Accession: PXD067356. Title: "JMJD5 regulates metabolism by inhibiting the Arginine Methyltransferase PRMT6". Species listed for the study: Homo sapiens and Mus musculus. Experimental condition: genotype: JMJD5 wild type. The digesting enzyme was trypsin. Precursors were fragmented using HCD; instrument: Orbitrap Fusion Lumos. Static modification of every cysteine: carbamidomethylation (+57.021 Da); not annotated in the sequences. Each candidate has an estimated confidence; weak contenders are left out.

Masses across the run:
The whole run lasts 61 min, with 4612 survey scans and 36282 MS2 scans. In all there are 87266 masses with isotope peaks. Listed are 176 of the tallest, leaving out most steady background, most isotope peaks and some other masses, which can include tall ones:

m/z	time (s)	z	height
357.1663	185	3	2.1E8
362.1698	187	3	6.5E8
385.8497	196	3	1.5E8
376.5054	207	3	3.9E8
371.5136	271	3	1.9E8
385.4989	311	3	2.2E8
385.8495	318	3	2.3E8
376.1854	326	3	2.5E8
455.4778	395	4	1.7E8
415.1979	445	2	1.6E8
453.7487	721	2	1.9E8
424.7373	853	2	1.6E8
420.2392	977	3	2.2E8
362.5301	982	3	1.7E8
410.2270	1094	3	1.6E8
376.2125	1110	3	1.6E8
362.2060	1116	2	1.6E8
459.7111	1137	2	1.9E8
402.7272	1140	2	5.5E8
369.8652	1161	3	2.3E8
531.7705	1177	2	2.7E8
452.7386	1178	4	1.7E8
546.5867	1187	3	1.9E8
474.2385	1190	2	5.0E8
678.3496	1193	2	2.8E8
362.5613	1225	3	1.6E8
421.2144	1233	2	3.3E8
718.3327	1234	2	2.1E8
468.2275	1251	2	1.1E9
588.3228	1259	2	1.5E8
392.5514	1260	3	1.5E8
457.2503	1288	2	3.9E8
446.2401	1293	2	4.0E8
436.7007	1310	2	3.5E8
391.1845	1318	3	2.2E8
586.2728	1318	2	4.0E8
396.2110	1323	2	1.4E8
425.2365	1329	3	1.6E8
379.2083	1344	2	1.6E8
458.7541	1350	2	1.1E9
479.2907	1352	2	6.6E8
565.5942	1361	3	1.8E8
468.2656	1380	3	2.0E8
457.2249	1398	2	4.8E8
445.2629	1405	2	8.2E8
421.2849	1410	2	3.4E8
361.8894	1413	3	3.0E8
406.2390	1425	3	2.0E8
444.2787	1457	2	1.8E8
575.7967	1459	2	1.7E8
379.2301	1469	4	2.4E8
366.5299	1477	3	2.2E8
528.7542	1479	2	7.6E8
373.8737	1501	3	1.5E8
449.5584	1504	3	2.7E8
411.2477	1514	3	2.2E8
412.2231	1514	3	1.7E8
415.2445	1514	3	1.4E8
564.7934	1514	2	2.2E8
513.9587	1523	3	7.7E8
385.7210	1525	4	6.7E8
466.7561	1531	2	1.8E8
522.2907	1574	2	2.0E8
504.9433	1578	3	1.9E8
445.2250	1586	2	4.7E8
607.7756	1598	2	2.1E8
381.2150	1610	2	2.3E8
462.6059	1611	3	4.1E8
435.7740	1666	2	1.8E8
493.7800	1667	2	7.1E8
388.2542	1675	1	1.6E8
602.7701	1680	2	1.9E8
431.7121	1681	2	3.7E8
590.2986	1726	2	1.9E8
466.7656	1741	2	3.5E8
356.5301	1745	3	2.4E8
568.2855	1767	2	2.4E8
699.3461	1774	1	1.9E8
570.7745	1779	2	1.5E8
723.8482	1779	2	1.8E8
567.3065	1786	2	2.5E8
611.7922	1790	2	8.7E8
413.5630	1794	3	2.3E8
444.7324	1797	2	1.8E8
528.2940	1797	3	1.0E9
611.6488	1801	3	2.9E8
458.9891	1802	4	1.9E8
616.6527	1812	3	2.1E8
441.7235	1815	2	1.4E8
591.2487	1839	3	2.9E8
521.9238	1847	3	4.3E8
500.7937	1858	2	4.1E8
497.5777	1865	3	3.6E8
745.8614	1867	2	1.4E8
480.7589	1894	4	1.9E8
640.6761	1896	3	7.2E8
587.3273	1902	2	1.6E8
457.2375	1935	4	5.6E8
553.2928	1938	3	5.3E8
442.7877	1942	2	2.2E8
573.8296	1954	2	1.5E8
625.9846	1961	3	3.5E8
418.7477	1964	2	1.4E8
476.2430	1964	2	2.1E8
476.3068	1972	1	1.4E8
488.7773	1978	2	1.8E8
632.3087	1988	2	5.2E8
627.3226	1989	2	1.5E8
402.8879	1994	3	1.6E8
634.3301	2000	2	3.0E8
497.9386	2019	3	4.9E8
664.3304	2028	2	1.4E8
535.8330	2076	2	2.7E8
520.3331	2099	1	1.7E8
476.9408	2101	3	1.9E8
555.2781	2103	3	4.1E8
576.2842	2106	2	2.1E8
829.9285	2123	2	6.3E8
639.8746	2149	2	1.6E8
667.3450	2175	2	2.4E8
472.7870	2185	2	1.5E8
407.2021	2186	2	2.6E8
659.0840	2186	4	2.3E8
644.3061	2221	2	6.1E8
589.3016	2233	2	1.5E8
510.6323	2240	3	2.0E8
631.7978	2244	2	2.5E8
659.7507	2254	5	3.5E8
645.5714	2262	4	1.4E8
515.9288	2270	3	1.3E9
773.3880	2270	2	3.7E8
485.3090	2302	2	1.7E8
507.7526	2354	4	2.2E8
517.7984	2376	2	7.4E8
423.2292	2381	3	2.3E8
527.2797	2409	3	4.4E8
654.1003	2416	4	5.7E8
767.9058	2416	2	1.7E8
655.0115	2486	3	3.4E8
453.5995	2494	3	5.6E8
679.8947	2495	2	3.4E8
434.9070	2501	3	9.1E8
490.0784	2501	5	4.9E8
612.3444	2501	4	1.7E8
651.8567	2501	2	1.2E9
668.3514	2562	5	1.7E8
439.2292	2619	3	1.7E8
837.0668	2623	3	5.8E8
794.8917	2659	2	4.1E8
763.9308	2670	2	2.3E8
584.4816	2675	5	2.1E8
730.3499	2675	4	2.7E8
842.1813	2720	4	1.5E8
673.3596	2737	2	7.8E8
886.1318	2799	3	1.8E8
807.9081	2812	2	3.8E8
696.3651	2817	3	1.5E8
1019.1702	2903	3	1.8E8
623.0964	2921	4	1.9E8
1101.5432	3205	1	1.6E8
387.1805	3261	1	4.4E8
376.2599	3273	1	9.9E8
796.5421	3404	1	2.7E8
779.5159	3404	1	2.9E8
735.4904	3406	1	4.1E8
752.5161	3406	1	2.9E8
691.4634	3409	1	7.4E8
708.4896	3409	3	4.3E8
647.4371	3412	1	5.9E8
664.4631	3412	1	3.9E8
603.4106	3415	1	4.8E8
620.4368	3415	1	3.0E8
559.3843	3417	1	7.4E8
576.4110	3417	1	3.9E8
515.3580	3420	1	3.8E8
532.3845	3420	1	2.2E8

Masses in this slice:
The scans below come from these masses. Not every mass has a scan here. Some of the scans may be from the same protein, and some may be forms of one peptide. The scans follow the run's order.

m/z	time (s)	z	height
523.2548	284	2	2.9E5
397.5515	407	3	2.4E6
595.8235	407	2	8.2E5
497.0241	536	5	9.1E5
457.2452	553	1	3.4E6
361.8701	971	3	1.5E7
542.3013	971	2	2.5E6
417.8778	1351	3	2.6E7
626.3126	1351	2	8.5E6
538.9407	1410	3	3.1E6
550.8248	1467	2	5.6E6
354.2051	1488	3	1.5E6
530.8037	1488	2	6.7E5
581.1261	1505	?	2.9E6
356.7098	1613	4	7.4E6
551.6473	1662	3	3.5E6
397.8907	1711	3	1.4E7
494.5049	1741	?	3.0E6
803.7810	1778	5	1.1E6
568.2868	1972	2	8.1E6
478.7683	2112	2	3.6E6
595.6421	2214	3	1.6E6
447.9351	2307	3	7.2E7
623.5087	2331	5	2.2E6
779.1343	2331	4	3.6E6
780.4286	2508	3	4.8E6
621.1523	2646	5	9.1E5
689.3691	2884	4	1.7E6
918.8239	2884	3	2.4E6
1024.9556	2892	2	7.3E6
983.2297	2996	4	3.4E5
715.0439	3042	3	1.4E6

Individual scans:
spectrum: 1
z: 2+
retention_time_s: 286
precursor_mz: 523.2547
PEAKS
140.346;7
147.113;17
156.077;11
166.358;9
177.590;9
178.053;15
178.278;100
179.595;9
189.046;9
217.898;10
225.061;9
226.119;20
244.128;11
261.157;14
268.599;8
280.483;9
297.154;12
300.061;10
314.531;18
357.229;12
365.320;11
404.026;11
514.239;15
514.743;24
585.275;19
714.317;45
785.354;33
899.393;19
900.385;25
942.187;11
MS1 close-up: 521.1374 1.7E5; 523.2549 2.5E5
Matched peaks: y1 (147.113); y2-17 (244.128); y2 (261.157); b4 (514.239); parent-17^2 (514.743); b5 (585.275); b6 (714.317); b7 (785.354); b8 (899.393)
Likeliest peptide: (carb)-DRQAAEANK
Posterior probability: 75%
From: Ankyrin repeat domain-containing protein 17 (ANKRD17, O75179), if the peptide is right

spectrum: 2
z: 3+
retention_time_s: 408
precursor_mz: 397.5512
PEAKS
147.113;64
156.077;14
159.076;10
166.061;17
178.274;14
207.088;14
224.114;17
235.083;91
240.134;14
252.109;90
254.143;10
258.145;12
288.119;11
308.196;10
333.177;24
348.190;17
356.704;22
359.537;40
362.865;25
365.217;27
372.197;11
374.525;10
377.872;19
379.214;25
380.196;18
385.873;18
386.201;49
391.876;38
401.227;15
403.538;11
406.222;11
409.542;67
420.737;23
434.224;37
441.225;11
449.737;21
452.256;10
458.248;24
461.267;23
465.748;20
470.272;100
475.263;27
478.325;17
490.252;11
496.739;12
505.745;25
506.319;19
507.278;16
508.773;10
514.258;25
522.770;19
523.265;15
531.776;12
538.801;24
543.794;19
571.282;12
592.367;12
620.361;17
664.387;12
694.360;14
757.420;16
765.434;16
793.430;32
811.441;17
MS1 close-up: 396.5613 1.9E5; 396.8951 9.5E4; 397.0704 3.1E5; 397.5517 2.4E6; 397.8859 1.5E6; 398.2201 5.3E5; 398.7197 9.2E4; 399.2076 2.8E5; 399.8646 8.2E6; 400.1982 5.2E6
Matched peaks: y1 (147.113); internal TG (159.076); a2 (224.114); b2-17 (235.083); b2 (252.109); b4^2 (254.143); y2-18 (258.145); internal TGE (288.119); y3 (333.177); y9^3 (359.537); b6^2 (379.214); parent-17^3 (391.876); y7^2 (420.737); y4 (434.224); b8-17^2 (449.737); b8^2 (458.248); y8-18^2 (461.267); y8^2 (470.272); b4-17 (490.252); internal HVRI (506.319); b4 (507.278); b9-17^2 (514.258); b9^2 (522.770); y9^2 (538.801); y5 (571.282); a5 (592.367); b5 (620.361); b6 (757.420)
Likeliest peptide: NHVRIHTGEK
Posterior probability: 99%
From: Zinc finger protein 143 (ZNF143, P52747) (or a close relative)

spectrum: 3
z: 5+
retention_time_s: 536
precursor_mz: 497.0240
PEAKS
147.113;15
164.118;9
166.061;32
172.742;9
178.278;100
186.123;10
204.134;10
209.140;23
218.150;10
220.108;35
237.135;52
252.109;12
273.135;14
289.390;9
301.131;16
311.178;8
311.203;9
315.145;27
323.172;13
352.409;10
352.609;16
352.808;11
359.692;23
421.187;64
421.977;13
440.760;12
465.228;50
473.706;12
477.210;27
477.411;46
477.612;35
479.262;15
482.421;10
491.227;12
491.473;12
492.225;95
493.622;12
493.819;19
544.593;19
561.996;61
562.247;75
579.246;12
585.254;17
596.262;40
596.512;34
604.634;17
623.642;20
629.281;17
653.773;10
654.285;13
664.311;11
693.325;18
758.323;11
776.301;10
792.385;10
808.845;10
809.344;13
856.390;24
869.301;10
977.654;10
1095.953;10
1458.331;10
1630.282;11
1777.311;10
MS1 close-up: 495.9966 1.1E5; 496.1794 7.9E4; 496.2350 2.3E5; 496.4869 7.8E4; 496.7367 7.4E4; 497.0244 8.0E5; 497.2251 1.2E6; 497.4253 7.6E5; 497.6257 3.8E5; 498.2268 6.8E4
Matched peaks: y1 (147.113); y2-18 (186.123); y2 (204.134); a2 (209.140); b2 (237.135); y6^2 (315.145); y4 (421.187); y20^5 (477.210); y20^5+i (477.411); y20^5+2i (477.612); y5 (492.225); parent-17^5 (493.622); parent-17^5+i (493.819); y15^3 (579.246); y6 (629.281); y11^2 (653.773); y7 (758.323); y14-18^2 (808.845); y14-18^2+i (809.344)
Likeliest peptide: VHERSHTGDRPYQCEHAGCGK
Posterior probability: 90%
From: Zinc finger protein 143 (ZNF143, P52747)

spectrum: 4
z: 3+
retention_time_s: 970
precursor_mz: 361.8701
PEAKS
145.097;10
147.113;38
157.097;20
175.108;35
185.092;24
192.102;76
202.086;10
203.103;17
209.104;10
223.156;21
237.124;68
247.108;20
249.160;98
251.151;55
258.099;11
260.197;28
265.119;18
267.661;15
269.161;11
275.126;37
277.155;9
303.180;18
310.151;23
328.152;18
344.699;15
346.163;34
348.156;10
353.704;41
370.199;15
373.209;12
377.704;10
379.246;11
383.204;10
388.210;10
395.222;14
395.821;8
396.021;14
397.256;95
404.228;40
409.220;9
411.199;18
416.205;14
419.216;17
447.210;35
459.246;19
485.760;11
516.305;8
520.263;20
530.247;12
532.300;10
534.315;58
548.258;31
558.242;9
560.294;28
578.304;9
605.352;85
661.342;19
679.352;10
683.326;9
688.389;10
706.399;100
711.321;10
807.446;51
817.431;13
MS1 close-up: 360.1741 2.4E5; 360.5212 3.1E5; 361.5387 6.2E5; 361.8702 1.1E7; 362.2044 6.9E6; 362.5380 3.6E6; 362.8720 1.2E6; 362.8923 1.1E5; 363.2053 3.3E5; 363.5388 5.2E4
Matched peaks: y1 (147.113); internal TT-28 (175.108); internal TT-18 (185.092); internal TT (203.103); internal AH (209.104); internal HL-28 (223.156); internal YT-28 (237.124); internal YT-18 (247.108); a2 (249.160); internal HL (251.151); y2 (260.197); internal YT (265.119); y4^2 (267.661); internal HH (275.126); b2 (277.155); y5^2 (303.180); internal TAH (310.151); y6-18^2 (344.699); internal AHH (346.163); y6^2 (353.704); y3-18 (379.246); internal HHL (388.210); y7-18^2 (395.222); y3 (397.256); y7^2 (404.228); internal TTAH (411.199); internal TAHH (447.210); internal AHHL (459.246); y8^2 (485.760); y4-18 (516.305); y4 (534.315); y5 (605.352); y6-18 (688.389); y6 (706.399); y7 (807.446)
Likeliest peptide: LYTTAHHLK
Posterior probability: 99%
From: Zinc finger protein 143 (ZNF143, P52747) (or a close relative)

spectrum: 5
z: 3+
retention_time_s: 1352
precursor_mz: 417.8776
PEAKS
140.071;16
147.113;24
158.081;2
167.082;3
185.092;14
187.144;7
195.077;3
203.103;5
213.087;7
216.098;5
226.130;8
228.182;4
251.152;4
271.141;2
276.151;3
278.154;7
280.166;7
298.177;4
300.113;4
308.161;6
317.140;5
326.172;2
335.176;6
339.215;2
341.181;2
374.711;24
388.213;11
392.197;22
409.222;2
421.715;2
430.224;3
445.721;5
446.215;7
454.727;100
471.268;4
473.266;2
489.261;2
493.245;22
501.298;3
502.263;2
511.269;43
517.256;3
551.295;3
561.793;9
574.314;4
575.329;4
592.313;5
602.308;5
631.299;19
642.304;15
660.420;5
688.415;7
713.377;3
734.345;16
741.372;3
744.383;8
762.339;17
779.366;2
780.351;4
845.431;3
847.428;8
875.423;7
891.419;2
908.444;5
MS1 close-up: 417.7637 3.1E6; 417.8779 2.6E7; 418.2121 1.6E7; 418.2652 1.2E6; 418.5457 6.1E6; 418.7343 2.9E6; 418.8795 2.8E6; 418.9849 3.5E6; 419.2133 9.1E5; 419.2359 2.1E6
Matched peaks: y1 (147.113); a2 (203.103); b2-18 (213.087); internal TGG (216.098); y2 (278.154); internal CR (317.140); b3-18 (326.172); y3 (335.176); y9^3 (341.181); y7^2 (374.711); y4 (392.197); b7-18^2 (421.715); internal ICR (430.224); y8-18^2 (445.721); y8-17^2 (446.215); y8^2 (454.727); y5 (493.245); y9-18^2 (502.263); y9^2 (511.269); internal CRVT (517.256); y10^2 (561.793); y6 (592.313); b5-18 (642.304); b6-18 (741.372); y8-17 (891.419); y8 (908.444)
Likeliest peptide: ETICRVTGGMK
Posterior probability: 99%
From: Small ribosomal subunit protein uS11 (RPS14, P62263)

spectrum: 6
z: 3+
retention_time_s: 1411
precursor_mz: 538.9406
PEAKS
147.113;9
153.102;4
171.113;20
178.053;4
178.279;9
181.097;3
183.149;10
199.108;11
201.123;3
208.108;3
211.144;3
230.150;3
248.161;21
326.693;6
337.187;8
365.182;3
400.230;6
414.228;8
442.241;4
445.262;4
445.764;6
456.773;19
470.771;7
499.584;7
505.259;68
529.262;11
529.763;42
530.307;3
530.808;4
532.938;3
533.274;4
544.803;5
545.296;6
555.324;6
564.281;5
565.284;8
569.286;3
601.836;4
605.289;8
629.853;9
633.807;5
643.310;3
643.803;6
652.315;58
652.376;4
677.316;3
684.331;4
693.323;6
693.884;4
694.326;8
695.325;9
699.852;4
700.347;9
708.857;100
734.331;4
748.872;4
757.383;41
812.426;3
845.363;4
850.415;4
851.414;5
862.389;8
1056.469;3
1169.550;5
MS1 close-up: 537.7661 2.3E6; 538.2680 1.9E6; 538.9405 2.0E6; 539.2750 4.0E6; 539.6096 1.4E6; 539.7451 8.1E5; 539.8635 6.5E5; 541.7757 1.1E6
Matched peaks: y1 (147.113); a2 (171.113); b2-18 (181.097); internal PL-28 (183.149); b2 (199.108); internal PL (211.144); y2-18 (230.150); y2 (248.161); internal GRID (442.241); y13^3 (505.259); parent-18^3 (532.938); parent-18^3+i (533.274); y5 (605.289); y11-18^2 (643.310); y11-17^2 (643.803); y11^2 (652.315); internal PLGRID (652.376); b12^2 (684.331); y12-18^2 (699.852); y12-17^2 (700.347); y12^2 (708.857); y6 (734.331); y13-17^2 (748.872); y13^2 (757.383); y7-17 (845.363); y7 (862.389)
Likeliest peptide: TPLGRIDQENNETK
Posterior probability: 99%
From: Zinc finger protein 250 (ZNF250, P15622)

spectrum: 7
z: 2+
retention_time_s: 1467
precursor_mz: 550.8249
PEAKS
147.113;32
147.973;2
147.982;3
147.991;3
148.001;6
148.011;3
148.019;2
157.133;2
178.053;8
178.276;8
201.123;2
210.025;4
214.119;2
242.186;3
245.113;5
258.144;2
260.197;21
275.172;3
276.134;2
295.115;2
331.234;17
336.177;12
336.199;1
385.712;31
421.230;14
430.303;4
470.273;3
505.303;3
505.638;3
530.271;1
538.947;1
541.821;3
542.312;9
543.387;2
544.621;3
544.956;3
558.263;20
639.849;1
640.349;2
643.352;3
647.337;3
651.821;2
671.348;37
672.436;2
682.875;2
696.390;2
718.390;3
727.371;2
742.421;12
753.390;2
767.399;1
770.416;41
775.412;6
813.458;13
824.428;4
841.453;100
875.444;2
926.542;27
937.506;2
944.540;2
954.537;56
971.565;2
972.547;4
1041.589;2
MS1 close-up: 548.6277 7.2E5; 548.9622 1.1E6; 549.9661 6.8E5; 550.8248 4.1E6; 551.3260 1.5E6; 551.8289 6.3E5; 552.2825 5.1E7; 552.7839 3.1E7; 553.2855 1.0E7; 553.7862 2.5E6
Matched peaks: y1 (147.113); y2-18 (242.186); y2 (260.197); y3 (331.234); b6^2 (336.177); b7^2 (385.712); b8^2 (421.230); y4 (430.303); a5 (530.271); parent-18^2 (541.821); parent-17^2 (542.312); y5 (543.387); b5 (558.263); a6 (643.352); b6 (671.348); a7 (742.421); b7-17 (753.390); b7 (770.416); a8 (813.458); b8-17 (824.428); b8 (841.453); a9 (926.542); b9-17 (937.506); y9 (944.540); b9 (954.537)
Likeliest peptide: RGTNEIVAIK
Posterior probability: 99%
From: Homeodomain-interacting protein kinase 3 (HIPK3, Q9H422) (or a close relative)

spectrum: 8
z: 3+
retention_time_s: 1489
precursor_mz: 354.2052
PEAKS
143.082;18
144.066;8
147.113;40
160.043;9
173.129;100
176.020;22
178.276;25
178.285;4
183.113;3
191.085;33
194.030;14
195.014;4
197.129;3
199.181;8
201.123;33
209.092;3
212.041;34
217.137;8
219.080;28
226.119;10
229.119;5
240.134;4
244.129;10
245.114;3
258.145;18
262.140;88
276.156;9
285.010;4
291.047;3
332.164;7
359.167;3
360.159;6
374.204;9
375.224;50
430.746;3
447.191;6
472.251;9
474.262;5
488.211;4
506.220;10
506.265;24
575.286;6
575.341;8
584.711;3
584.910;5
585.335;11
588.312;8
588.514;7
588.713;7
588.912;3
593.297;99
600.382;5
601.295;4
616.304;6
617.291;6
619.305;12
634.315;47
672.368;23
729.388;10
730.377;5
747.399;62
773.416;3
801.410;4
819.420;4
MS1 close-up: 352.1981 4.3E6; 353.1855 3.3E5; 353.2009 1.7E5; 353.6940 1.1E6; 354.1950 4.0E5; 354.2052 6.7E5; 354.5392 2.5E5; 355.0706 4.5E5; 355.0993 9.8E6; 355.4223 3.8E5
Matched peaks: y1 (147.113); a2 (173.129); b2-18 (183.113); b2 (201.123); y2-18 (258.145); y2 (276.156); internal SRD (359.167); y6^2 (374.204); y7^2 (430.746); internal ISRD (472.251); y8^2 (474.262); internal SRDE (488.211); y5-18 (616.304); y5-17 (617.291); y5 (634.315); y6-18 (729.388); y6-17 (730.377); y6 (747.399)
Likeliest peptide: ISLISRDEK
Posterior probability: 99%
From: PAN2-PAN3 deadenylation complex subunit PAN3 (PAN3, Q58A45)

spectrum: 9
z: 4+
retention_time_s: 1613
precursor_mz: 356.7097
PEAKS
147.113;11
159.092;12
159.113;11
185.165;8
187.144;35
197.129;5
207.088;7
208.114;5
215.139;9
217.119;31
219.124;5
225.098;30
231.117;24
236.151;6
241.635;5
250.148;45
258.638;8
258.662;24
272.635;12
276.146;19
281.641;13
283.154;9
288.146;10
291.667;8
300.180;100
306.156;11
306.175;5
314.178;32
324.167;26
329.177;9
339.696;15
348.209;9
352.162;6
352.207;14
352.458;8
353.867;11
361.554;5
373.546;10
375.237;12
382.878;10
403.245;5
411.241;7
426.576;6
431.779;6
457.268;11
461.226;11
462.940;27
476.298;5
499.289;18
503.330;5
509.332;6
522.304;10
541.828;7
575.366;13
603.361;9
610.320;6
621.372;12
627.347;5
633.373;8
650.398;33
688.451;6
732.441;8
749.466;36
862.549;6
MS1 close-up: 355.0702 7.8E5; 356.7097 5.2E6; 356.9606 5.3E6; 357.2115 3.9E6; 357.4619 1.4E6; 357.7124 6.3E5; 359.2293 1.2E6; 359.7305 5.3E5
Matched peaks: y1 (147.113); b2-18 (207.088); b2 (225.098); b4^2 (231.117); b5-18^2 (272.635); b5^2 (281.641); b3-18 (306.156); b3 (324.167); b6-18^2 (329.177); parent-18^4 (352.207); parent-18^4+i (352.458); y6^2 (375.237); internal VFR (403.245); b11^3 (426.576); y7^2 (431.779); b4 (461.226); y4 (503.330); y9-18^2 (541.828); y5-17 (633.373); y5 (650.398); y6-17 (732.441); y6 (749.466); y7 (862.549)
Likeliest peptide: HSVHTLVFRSLK
Posterior probability: 99%
From: Pleiotropic regulator 1 (PLRG1, O43660)

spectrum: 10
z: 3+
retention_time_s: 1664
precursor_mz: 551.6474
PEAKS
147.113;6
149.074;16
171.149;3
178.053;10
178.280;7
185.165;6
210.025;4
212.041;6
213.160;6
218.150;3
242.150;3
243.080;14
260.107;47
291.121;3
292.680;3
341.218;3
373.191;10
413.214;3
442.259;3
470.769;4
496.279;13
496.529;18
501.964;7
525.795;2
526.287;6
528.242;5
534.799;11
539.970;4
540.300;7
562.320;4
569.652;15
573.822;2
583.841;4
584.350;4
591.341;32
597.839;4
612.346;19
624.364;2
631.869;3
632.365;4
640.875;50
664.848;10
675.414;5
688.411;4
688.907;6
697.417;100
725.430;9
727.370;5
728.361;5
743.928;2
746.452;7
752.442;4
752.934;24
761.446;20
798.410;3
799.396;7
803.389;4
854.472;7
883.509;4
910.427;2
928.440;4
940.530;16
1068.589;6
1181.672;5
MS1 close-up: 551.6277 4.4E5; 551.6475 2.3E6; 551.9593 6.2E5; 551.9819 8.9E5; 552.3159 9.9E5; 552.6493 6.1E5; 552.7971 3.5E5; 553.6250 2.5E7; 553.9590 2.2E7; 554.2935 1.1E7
Matched peaks: y1 (147.113); internal IV-28 (185.165); internal IV (213.160); y2 (218.150); internal QI (242.150); b2-17 (243.080); b2 (260.107); internal QIV (341.218); b3 (373.191); y8^2 (442.259); y9^2 (470.769); y10-18^2 (525.795); y10-17^2 (526.287); y10^2 (534.799); y11^2 (591.341); y12-18^2 (631.869); y12-17^2 (632.365); y12^2 (640.875); y6 (675.414); y13-18^2 (688.411); y13-17^2 (688.907); y13^2 (697.417); y7 (746.452); y14-18^2 (752.442); y14-17^2 (752.934); y14^2 (761.446); y8 (883.509); y9 (940.530); y10 (1068.589); y11 (1181.672)
Likeliest peptide: MQIVLQGHATRVTAK
Posterior probability: 99%
From: Zinc finger protein 143 (ZNF143, P52747)

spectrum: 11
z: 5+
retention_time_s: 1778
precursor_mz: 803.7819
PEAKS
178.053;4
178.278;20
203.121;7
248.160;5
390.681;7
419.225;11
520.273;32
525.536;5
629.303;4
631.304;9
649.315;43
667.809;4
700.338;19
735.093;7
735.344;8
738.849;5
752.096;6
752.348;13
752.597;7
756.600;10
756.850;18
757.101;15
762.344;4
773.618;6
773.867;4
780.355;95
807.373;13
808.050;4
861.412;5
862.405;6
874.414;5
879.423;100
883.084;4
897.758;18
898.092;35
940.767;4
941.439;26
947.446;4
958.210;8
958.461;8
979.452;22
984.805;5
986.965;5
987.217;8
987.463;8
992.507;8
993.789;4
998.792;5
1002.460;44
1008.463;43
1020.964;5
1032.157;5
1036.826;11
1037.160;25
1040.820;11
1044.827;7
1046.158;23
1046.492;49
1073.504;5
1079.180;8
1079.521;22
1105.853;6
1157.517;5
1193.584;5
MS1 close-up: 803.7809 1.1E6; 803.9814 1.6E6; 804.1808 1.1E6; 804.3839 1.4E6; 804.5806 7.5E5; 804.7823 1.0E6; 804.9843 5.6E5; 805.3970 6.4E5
Matched peaks: y2 (248.160); y7^2 (390.681); y4 (419.225); y5 (520.273); b6 (629.303); y6-18 (631.304); y6 (649.315); b7 (700.338); b14^2 (738.849); y7-18 (762.344); y7 (780.355); b15^2 (807.373); b23^3 (808.050); y16^2 (861.412); y8-17 (862.405); y8 (879.423); b26^3 (897.758); b26^3+i (898.092); b10 (941.439); b28^3 (979.452); y9 (992.507); b29^3 (1008.463); b20^2 (1020.964); b30^3 (1046.158); b30^3+i (1046.492); y30^3 (1073.504); b31^3 (1079.180); b31^3+i (1079.521); y31^3 (1105.853); b12 (1157.517); y11 (1193.584)
Likeliest peptide: ADANRTAPSGSEYRHPGASDRPQPTAMNSIVMETGNTK
Posterior probability: 99%
From: Pleiotropic regulator 1 (PLRG1, O43660)

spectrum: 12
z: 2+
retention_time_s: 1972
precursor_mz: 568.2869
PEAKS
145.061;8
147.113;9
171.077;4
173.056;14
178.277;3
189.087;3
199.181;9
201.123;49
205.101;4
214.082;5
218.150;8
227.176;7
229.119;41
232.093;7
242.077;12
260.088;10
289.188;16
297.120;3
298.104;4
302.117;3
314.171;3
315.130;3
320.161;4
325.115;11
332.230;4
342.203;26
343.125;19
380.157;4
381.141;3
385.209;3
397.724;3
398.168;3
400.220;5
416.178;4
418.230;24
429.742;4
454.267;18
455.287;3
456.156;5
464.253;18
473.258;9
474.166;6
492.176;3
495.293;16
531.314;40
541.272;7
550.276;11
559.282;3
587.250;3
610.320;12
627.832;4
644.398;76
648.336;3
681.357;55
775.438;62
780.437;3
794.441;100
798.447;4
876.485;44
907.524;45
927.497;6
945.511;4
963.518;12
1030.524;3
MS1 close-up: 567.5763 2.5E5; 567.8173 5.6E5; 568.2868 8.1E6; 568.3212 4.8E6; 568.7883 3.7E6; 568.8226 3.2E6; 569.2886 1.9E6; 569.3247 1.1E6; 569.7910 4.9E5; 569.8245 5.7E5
Matched peaks: a2 (145.061); y1 (147.113); internal ST-18 (171.077); b2 (173.056); internal ST (189.087); internal LI-28 (199.181); y2-17 (201.123); y2 (218.150); internal LI (227.176); a3 (232.093); b3-18 (242.077); b3 (260.088); y3 (289.188); internal IEA (314.171); b4-18 (343.125); internal IEAA (385.209); y4-18 (400.220); y4 (418.230); y8-18^2 (429.742); y9-18^2 (473.258); b5-18 (474.166); b5 (492.176); y5 (531.314); parent-18^2 (559.282); b6-18 (587.250); y6 (644.398); y7 (775.438); y8 (876.485); y9-18 (945.511); y9 (963.518)
Likeliest peptide: DGSTMLIEAAK
Posterior probability: 99%
From: Ankyrin repeat domain-containing protein 17 (ANKRD17, O75179) (or a close relative)
Likely also present: DLILADYGKK (2+), giving b2 (229.119); y3 (332.230); b3 (342.203); b4 (455.287); y4 (495.293); y5 (610.320); y6 (681.357); y7 (794.441); y8 (907.524)

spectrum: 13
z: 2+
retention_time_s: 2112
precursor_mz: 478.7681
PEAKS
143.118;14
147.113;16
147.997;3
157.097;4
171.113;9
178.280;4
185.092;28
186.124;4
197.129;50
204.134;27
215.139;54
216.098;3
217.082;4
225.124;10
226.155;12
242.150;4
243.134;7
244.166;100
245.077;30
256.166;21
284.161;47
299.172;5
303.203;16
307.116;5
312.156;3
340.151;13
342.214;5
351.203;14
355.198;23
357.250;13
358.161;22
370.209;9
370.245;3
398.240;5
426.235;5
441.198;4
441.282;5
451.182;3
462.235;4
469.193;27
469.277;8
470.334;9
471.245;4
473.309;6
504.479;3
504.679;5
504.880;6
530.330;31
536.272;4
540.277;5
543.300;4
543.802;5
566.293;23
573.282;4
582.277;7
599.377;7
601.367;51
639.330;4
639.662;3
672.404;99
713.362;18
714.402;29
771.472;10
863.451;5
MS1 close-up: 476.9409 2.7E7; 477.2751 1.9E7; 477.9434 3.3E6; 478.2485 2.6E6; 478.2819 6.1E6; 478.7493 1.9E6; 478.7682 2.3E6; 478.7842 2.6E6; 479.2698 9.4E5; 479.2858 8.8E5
Matched peaks: y1 (147.113); a2 (215.139); b2-18 (225.124); y2-18 (226.155); b2 (243.134); y2 (244.166); b3-18 (340.151); y3 (357.250); b3 (358.161); b4-18 (469.193); y4 (470.334); internal IDEL (471.245); b5-18 (582.277); y5 (599.377); y6 (714.402)
Likeliest peptide: EIDELIPK
Posterior probability: 99%
From: Ankyrin repeat domain-containing protein 17 (ANKRD17, O75179)

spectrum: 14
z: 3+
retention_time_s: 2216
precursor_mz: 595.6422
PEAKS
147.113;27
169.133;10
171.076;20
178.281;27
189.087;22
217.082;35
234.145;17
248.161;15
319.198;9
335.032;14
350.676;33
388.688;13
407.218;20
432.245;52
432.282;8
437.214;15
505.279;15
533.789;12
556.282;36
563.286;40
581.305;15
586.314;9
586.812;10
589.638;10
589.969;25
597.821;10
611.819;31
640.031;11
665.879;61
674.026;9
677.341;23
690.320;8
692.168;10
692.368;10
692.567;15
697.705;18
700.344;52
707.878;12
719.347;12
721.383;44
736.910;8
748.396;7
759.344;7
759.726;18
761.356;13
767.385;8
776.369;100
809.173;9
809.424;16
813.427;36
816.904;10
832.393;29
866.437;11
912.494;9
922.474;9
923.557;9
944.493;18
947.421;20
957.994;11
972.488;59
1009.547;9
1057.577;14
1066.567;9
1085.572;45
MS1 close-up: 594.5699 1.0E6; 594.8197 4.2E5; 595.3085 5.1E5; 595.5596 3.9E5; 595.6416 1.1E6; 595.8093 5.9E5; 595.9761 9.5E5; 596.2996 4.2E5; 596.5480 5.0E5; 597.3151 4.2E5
Matched peaks: y1 (147.113); internal TS-18 (171.076); internal TS (189.087); y2 (234.145); y6^2 (350.676); b6^2 (388.688); y7^2 (407.218); y4 (432.245); b7^2 (437.214); y9^2 (505.279); y10^2 (533.789); b4 (556.282); y5 (563.286); parent-18^3 (589.638); parent-17^3 (589.969); b10^2 (611.819); b11^2 (677.341); y6 (700.344); b5 (719.347); b6-17 (759.344); b13-18^2 (767.385); b6 (776.369); y7 (813.427); y8 (912.494); a8 (944.493); b8 (972.488); y9 (1009.547); a9 (1057.577); y10 (1066.567); b9 (1085.572)
Likeliest peptide: (carb)-LRNEYGPVLHMPTSK
Posterior probability: 65%
From: Pleiotropic regulator 1 (PLRG1, O43660), if the peptide is right

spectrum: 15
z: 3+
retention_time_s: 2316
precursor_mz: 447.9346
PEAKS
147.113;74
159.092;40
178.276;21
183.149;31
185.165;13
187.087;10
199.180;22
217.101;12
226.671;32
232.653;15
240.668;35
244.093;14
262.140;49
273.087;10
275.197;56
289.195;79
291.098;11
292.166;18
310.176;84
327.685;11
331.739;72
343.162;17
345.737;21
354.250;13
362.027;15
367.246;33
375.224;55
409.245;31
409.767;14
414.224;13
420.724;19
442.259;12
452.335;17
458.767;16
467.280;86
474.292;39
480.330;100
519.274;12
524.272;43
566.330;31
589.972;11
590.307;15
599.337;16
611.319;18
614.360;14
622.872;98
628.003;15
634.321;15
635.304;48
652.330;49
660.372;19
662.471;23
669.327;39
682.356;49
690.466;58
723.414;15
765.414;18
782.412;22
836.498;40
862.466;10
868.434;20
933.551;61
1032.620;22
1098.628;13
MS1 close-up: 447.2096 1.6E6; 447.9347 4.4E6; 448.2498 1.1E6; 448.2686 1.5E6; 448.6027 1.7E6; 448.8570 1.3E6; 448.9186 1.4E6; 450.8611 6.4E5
Matched peaks: -
Likeliest peptide: none found

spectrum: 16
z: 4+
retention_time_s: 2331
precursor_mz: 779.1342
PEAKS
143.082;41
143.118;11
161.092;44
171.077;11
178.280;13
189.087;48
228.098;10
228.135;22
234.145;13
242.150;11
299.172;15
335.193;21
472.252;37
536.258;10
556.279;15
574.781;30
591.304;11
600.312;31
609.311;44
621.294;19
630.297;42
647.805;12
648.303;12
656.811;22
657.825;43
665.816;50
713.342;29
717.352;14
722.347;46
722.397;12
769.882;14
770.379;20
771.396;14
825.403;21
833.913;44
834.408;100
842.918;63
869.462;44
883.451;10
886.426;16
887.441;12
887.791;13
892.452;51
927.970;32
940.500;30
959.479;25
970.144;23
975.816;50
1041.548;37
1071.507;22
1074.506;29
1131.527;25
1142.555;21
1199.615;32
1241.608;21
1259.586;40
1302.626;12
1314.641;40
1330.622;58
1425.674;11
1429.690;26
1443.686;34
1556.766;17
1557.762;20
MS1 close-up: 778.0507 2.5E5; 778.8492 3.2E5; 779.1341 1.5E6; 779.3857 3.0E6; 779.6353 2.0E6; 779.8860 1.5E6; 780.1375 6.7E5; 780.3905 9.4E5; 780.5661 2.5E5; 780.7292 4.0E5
Matched peaks: a2 (161.092); b2-18 (171.077); b2 (189.087); b3-18 (228.098); internal VQ (228.135); y2 (234.145); internal QL (242.150); internal QAV (299.172); y3 (335.193); y4 (472.252); y5-18 (591.304); y11^2 (600.312); y5 (609.311); b12-18^2 (621.294); b12^2 (630.297); b13-18^2 (656.811); y12^2 (657.825); b13^2 (665.816); y13-18^2 (713.342); b7 (717.352); y13^2 (722.347); y6 (722.397); y14-18^2 (769.882); b15-18^2 (770.379); y15-18^2 (833.913); y15-17^2 (834.408); y15^2 (842.918); y7 (869.462); y16-18^2 (883.451); y16^2 (892.452); y17^2 (927.970); y8 (940.500); b9 (959.479); y27^3 (975.816); y9 (1041.548); b10 (1074.506); b11 (1131.527); y21^2 (1142.555); y11 (1199.615); b12 (1259.586); a13 (1302.626); y12 (1314.641); b13 (1330.622); y13-18 (1425.674); b14 (1429.690); y13 (1443.686); y14 (1556.766); b15 (1557.762)
Likeliest peptide: STGDSLRLEDGQAVQLEDGTTAFIHHTSK
Posterior probability: 99%
From: Zinc finger protein 143 (ZNF143, P52747)

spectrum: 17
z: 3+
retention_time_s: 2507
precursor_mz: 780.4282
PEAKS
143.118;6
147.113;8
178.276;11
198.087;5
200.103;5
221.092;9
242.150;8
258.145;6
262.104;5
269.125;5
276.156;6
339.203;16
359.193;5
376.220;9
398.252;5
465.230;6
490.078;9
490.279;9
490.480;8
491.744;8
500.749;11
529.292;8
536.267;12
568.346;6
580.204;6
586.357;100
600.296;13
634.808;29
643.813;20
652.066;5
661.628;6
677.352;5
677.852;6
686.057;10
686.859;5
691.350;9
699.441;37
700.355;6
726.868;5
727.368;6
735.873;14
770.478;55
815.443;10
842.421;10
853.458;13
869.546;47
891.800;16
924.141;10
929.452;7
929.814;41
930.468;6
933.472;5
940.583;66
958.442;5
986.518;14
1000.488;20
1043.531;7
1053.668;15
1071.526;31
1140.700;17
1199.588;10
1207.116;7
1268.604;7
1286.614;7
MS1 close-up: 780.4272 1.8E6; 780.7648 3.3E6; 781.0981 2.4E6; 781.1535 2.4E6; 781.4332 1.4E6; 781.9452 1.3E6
Matched peaks: y1 (147.113); internal AQ (200.103); b2 (242.150); internal PLQ (339.203); y3-17 (359.193); y3 (376.220); b3 (398.252); b8^2 (465.230); b9-18^2 (491.744); b9^2 (500.749); b4 (529.292); b10^2 (536.267); y5-18 (568.346); y5 (586.357); b11^2 (600.296); b12-18^2 (634.808); b12^2 (643.813); b13-18^2 (691.350); y6 (699.441); b13^2 (700.355); b14-18^2 (726.868); b14-18^2+i (727.368); b14^2 (735.873); y7 (770.478); b7 (842.421); y8 (869.546); b8 (929.452); y9 (940.583); b9 (1000.488); a10 (1043.531); y10 (1053.668); b10 (1071.526); y11 (1140.700); b11 (1199.588); b12-18 (1268.604); b12 (1286.614)
Likeliest peptide: IQRMPSESAAQSLAVALPLQTK
Posterior probability: 99%
From: Pleiotropic regulator 1 (PLRG1, O43660)

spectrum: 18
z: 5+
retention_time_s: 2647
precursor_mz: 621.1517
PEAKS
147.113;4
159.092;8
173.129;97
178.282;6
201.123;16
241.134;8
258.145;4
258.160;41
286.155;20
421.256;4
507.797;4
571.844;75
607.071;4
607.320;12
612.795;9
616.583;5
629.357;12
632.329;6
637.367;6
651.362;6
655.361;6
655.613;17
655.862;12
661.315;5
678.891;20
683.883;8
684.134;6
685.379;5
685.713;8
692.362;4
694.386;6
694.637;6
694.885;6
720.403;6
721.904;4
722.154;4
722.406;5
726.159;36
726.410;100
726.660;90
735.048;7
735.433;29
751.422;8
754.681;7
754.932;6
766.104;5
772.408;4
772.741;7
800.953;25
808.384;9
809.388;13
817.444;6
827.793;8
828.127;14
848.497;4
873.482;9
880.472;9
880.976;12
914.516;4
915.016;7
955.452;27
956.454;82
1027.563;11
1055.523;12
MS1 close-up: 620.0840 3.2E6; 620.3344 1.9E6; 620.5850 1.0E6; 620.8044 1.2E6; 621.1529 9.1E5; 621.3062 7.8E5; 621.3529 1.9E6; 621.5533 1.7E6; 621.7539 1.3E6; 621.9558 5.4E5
Matched peaks: y1 (147.113); a2 (173.129); b2 (201.123); b3 (258.145); internal GLIH (421.256); y9^2 (571.844); y10^2 (629.357); y11^2 (678.891); y17^3 (685.379); y17^3+i (685.713); b13^2 (694.885); y12^2 (735.433); b14^2 (751.422); y13^2 (800.953); y21^3 (827.793); y21^3+i (828.127); y14-18^2 (848.497); b16^2 (873.482); y15^2 (914.516); y15^2+i (915.016); y17^2 (1027.563)
Likeliest peptide: SLGLIHADLKPENIMLVDPVRQPYRVK
Posterior probability: 90%
From: Homeodomain-interacting protein kinase 3 (HIPK3, Q9H422) (or a close relative)

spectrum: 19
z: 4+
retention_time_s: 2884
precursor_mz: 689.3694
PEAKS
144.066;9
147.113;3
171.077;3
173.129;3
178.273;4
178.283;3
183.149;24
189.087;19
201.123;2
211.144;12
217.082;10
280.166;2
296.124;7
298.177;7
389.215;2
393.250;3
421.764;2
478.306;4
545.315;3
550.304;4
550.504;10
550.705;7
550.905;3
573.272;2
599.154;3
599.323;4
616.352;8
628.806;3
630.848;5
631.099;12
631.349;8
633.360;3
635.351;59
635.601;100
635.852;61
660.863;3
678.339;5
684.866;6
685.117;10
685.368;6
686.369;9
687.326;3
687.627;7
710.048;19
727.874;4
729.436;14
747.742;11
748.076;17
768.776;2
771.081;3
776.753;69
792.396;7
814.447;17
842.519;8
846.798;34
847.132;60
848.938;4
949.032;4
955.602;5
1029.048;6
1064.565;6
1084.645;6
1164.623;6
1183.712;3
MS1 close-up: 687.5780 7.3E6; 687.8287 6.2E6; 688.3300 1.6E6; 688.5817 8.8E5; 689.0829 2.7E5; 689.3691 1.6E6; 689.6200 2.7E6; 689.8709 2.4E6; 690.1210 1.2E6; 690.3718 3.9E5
Matched peaks: y1 (147.113); a2 (189.087); b2 (217.082); internal PLS-18 (280.166); b3-18 (296.124); internal PLS (298.177); y4 (389.215); y8^2 (421.764); y9^2 (478.306); y5 (545.315); y6-17 (599.323); y6 (616.352); y24^4 (635.351); y24^4+i (635.601); y24^4+2i (635.852); parent-18^4 (684.866); parent-17^4 (685.117); parent-17^4+i (685.368); y19^3 (686.369); y20^3 (710.048); y7 (729.436); y21^3 (747.742); y21^3+i (748.076); y22^3 (776.753); y23^3 (814.447); y8 (842.519); y24^3 (846.798); y24^3+i (847.132); y18^2 (949.032); y9 (955.602); y19^2 (1029.048); y20^2 (1064.565); y10 (1084.645); y22^2 (1164.623); y11 (1183.712)
Likeliest peptide: DTPLSLACSGGRQEVVELLLARGANK
Posterior probability: 99%
From: Ankyrin repeat domain-containing protein 17 (ANKRD17, O75179)

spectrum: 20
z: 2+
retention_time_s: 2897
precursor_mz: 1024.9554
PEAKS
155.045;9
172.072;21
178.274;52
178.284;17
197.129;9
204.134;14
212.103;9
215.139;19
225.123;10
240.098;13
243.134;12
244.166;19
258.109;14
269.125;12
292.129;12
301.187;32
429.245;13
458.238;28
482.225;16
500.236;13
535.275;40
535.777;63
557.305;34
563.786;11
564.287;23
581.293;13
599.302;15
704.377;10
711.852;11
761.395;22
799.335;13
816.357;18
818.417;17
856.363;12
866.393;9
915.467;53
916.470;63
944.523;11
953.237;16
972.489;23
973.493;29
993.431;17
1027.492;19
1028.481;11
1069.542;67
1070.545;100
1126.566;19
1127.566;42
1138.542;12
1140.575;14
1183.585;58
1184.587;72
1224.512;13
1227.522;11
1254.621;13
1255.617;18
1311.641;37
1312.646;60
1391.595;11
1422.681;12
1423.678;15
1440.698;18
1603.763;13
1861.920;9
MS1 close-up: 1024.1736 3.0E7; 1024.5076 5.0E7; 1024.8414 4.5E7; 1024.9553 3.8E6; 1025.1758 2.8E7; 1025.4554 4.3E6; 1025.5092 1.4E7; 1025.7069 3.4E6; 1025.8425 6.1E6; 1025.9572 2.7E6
Matched peaks: -
Likeliest peptide: none found

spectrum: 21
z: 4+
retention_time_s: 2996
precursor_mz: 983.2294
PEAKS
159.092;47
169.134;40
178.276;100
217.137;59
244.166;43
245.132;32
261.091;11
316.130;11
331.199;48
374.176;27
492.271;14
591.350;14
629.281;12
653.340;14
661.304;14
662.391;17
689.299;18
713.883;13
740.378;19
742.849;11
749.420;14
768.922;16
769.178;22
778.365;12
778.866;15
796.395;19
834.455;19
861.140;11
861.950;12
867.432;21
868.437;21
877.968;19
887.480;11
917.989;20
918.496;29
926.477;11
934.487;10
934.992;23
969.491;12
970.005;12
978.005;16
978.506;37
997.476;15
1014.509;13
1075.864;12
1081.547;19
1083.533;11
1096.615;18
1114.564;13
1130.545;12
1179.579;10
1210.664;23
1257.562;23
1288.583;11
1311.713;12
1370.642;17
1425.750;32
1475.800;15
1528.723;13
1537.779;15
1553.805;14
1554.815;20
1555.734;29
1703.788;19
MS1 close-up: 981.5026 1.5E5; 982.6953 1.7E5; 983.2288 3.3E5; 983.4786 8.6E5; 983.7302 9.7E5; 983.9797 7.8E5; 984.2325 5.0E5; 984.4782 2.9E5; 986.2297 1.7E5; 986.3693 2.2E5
Matched peaks: imm. W (159.092); a2 (217.137); y2 (244.166); b2 (245.132); internal ME (261.091); internal EW (316.130); y3 (331.199); b3 (374.176); y9^2 (492.271); y5 (591.350); b10^2 (629.281); internal PHSAFI (653.340); a5 (661.304); y6 (662.391); b5 (689.299); b12^2 (742.849); y7 (749.420); b13^2 (778.365); b13^2+i (778.866); y17^2 (934.487); y18-17^2 (969.491); y18^2 (978.005); y18^2+i (978.506); y10 (1096.615); y20^2 (1114.564); y21-17^2 (1179.579); y11 (1210.664); b10 (1257.562); y12 (1311.713); b11 (1370.642); y13 (1425.750); y14 (1553.805); y14+i (1554.815); b13 (1555.734)
Likeliest peptide: LMEWEPGREEINAFSWSNSLQNTNIPHSAFISPK
Posterior probability: 99%
From: Homeodomain-interacting protein kinase 3 (HIPK3, Q9H422)

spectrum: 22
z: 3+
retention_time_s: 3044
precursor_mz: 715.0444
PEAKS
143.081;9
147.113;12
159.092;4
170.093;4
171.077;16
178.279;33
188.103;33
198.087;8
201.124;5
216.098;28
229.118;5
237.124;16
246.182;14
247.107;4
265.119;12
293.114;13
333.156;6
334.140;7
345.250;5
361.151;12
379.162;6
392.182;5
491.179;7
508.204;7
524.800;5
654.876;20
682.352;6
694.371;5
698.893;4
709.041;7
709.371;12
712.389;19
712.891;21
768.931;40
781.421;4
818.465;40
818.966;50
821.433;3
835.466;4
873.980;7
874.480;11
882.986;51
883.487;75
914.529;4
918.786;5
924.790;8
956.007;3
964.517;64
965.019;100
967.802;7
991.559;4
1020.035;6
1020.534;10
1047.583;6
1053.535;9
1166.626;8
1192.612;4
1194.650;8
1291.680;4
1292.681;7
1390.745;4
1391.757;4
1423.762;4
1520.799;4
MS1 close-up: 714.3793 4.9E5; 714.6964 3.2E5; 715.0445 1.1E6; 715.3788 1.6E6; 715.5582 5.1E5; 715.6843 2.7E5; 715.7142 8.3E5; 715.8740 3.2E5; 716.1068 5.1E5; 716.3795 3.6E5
Matched peaks: y1 (147.113); a2 (188.103); b2-18 (198.087); internal EV-28 (201.124); b2 (216.098); internal EV (229.118); internal TY-28 (237.124); y2 (246.182); internal TY-18 (247.107); internal TY (265.119); internal YE (293.114); internal FGQ (333.156); y3 (345.250); b3-18 (361.151); b3 (379.162); internal YEV (392.182); b4-17 (491.179); b4 (508.204); y10^2 (524.800); y12^2 (654.876); parent-18^3 (709.041); parent-17^3 (709.371); y13^2 (712.389); y13^2+i (712.891); y14^2 (768.931); y15^2 (818.465); y15^2+i (818.966); y8 (835.466); y16-18^2 (873.980); y16-17^2 (874.480); y16^2 (882.986); y16^2+i (883.487); y17-17^2 (956.007); y17^2 (964.517); y17^2+i (965.019); y13 (1423.762)
Likeliest peptide: NTYEVLDFLGRGTFGQVVK
Posterior probability: 99%
From: Homeodomain-interacting protein kinase 3 (HIPK3, Q9H422)

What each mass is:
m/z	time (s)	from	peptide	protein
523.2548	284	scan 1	(carb)-DRQAAEANK (uncertain)	ANKRD17, if the peptide is right
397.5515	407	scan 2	NHVRIHTGEK	ZNF143 (or a close relative)
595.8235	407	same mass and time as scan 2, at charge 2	NHVRIHTGEK	ZNF143 (or a close relative)
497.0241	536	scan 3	VHERSHTGDRPYQCEHAGCGK	ZNF143
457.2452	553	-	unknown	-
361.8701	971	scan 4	LYTTAHHLK	ZNF143 (or a close relative)
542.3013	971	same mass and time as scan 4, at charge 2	LYTTAHHLK	ZNF143 (or a close relative)
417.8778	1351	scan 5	ETICRVTGGMK	RPS14
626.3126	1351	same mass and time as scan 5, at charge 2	ETICRVTGGMK	RPS14
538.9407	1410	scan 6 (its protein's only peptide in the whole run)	TPLGRIDQENNETK	ZNF250 (rests on one peptide)
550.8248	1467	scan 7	RGTNEIVAIK	HIPK3 (or a close relative)
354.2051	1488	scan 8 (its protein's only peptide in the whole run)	ISLISRDEK	PAN3 (rests on one peptide)
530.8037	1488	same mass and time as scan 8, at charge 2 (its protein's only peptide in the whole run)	ISLISRDEK	PAN3 (rests on one peptide)
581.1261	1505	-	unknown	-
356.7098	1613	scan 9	HSVHTLVFRSLK	PLRG1
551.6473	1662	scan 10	MQIVLQGHATRVTAK	ZNF143
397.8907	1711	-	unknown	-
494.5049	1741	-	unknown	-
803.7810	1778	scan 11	ADANRTAPSGSEYRHPGASDRPQPTAMNSIVMETGNTK	PLRG1
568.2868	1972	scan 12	DGSTMLIEAAK	ANKRD17 (or a close relative)
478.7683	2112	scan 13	EIDELIPK	ANKRD17
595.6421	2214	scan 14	(carb)-LRNEYGPVLHMPTSK (uncertain)	PLRG1, if the peptide is right
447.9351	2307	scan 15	unknown	-
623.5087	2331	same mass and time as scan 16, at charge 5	STGDSLRLEDGQAVQLEDGTTAFIHHTSK	ZNF143
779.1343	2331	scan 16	STGDSLRLEDGQAVQLEDGTTAFIHHTSK	ZNF143
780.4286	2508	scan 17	IQRMPSESAAQSLAVALPLQTK	PLRG1
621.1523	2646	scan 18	SLGLIHADLKPENIMLVDPVRQPYRVK	HIPK3 (or a close relative)
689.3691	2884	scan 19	DTPLSLACSGGRQEVVELLLARGANK	ANKRD17
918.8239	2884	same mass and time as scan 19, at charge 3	DTPLSLACSGGRQEVVELLLARGANK	ANKRD17
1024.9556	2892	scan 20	unknown	-
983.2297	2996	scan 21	LMEWEPGREEINAFSWSNSLQNTNIPHSAFISPK	HIPK3
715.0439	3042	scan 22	NTYEVLDFLGRGTFGQVVK	HIPK3

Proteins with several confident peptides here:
- Scans 2, 3, 4, 10 and 16: 5 peptides of Zinc finger protein 143 (ZNF143, P52747). These scans cover residues 96-124, 214-228, 247-276 and 376-385 of its 638 residues. 2 of the peptides could also come from a close relative.
- Scans 7, 18, 21 and 22: 4 peptides of Homeodomain-interacting protein kinase 3 (HIPK3, Q9H422). These scans cover residues 195-213, 217-226, 315-341 and 775-808 of its 1215 residues. 2 of the peptides could also come from a close relative.
- Scans 9, 11 and 17: 3 peptides of Pleiotropic regulator 1 (PLRG1, O43660). These scans cover residues 8-19 and 114-173 of its 514 residues. Scan 14 may belong here too.
- Scans 12, 13 and 19: 3 peptides of Ankyrin repeat domain-containing protein 17 (ANKRD17, O75179). These scans cover residues 696-706, 1151-1176 and 1799-1806 of its 2603 residues. 1 of the peptides could also come from a close relative. Scan 1 may belong here too.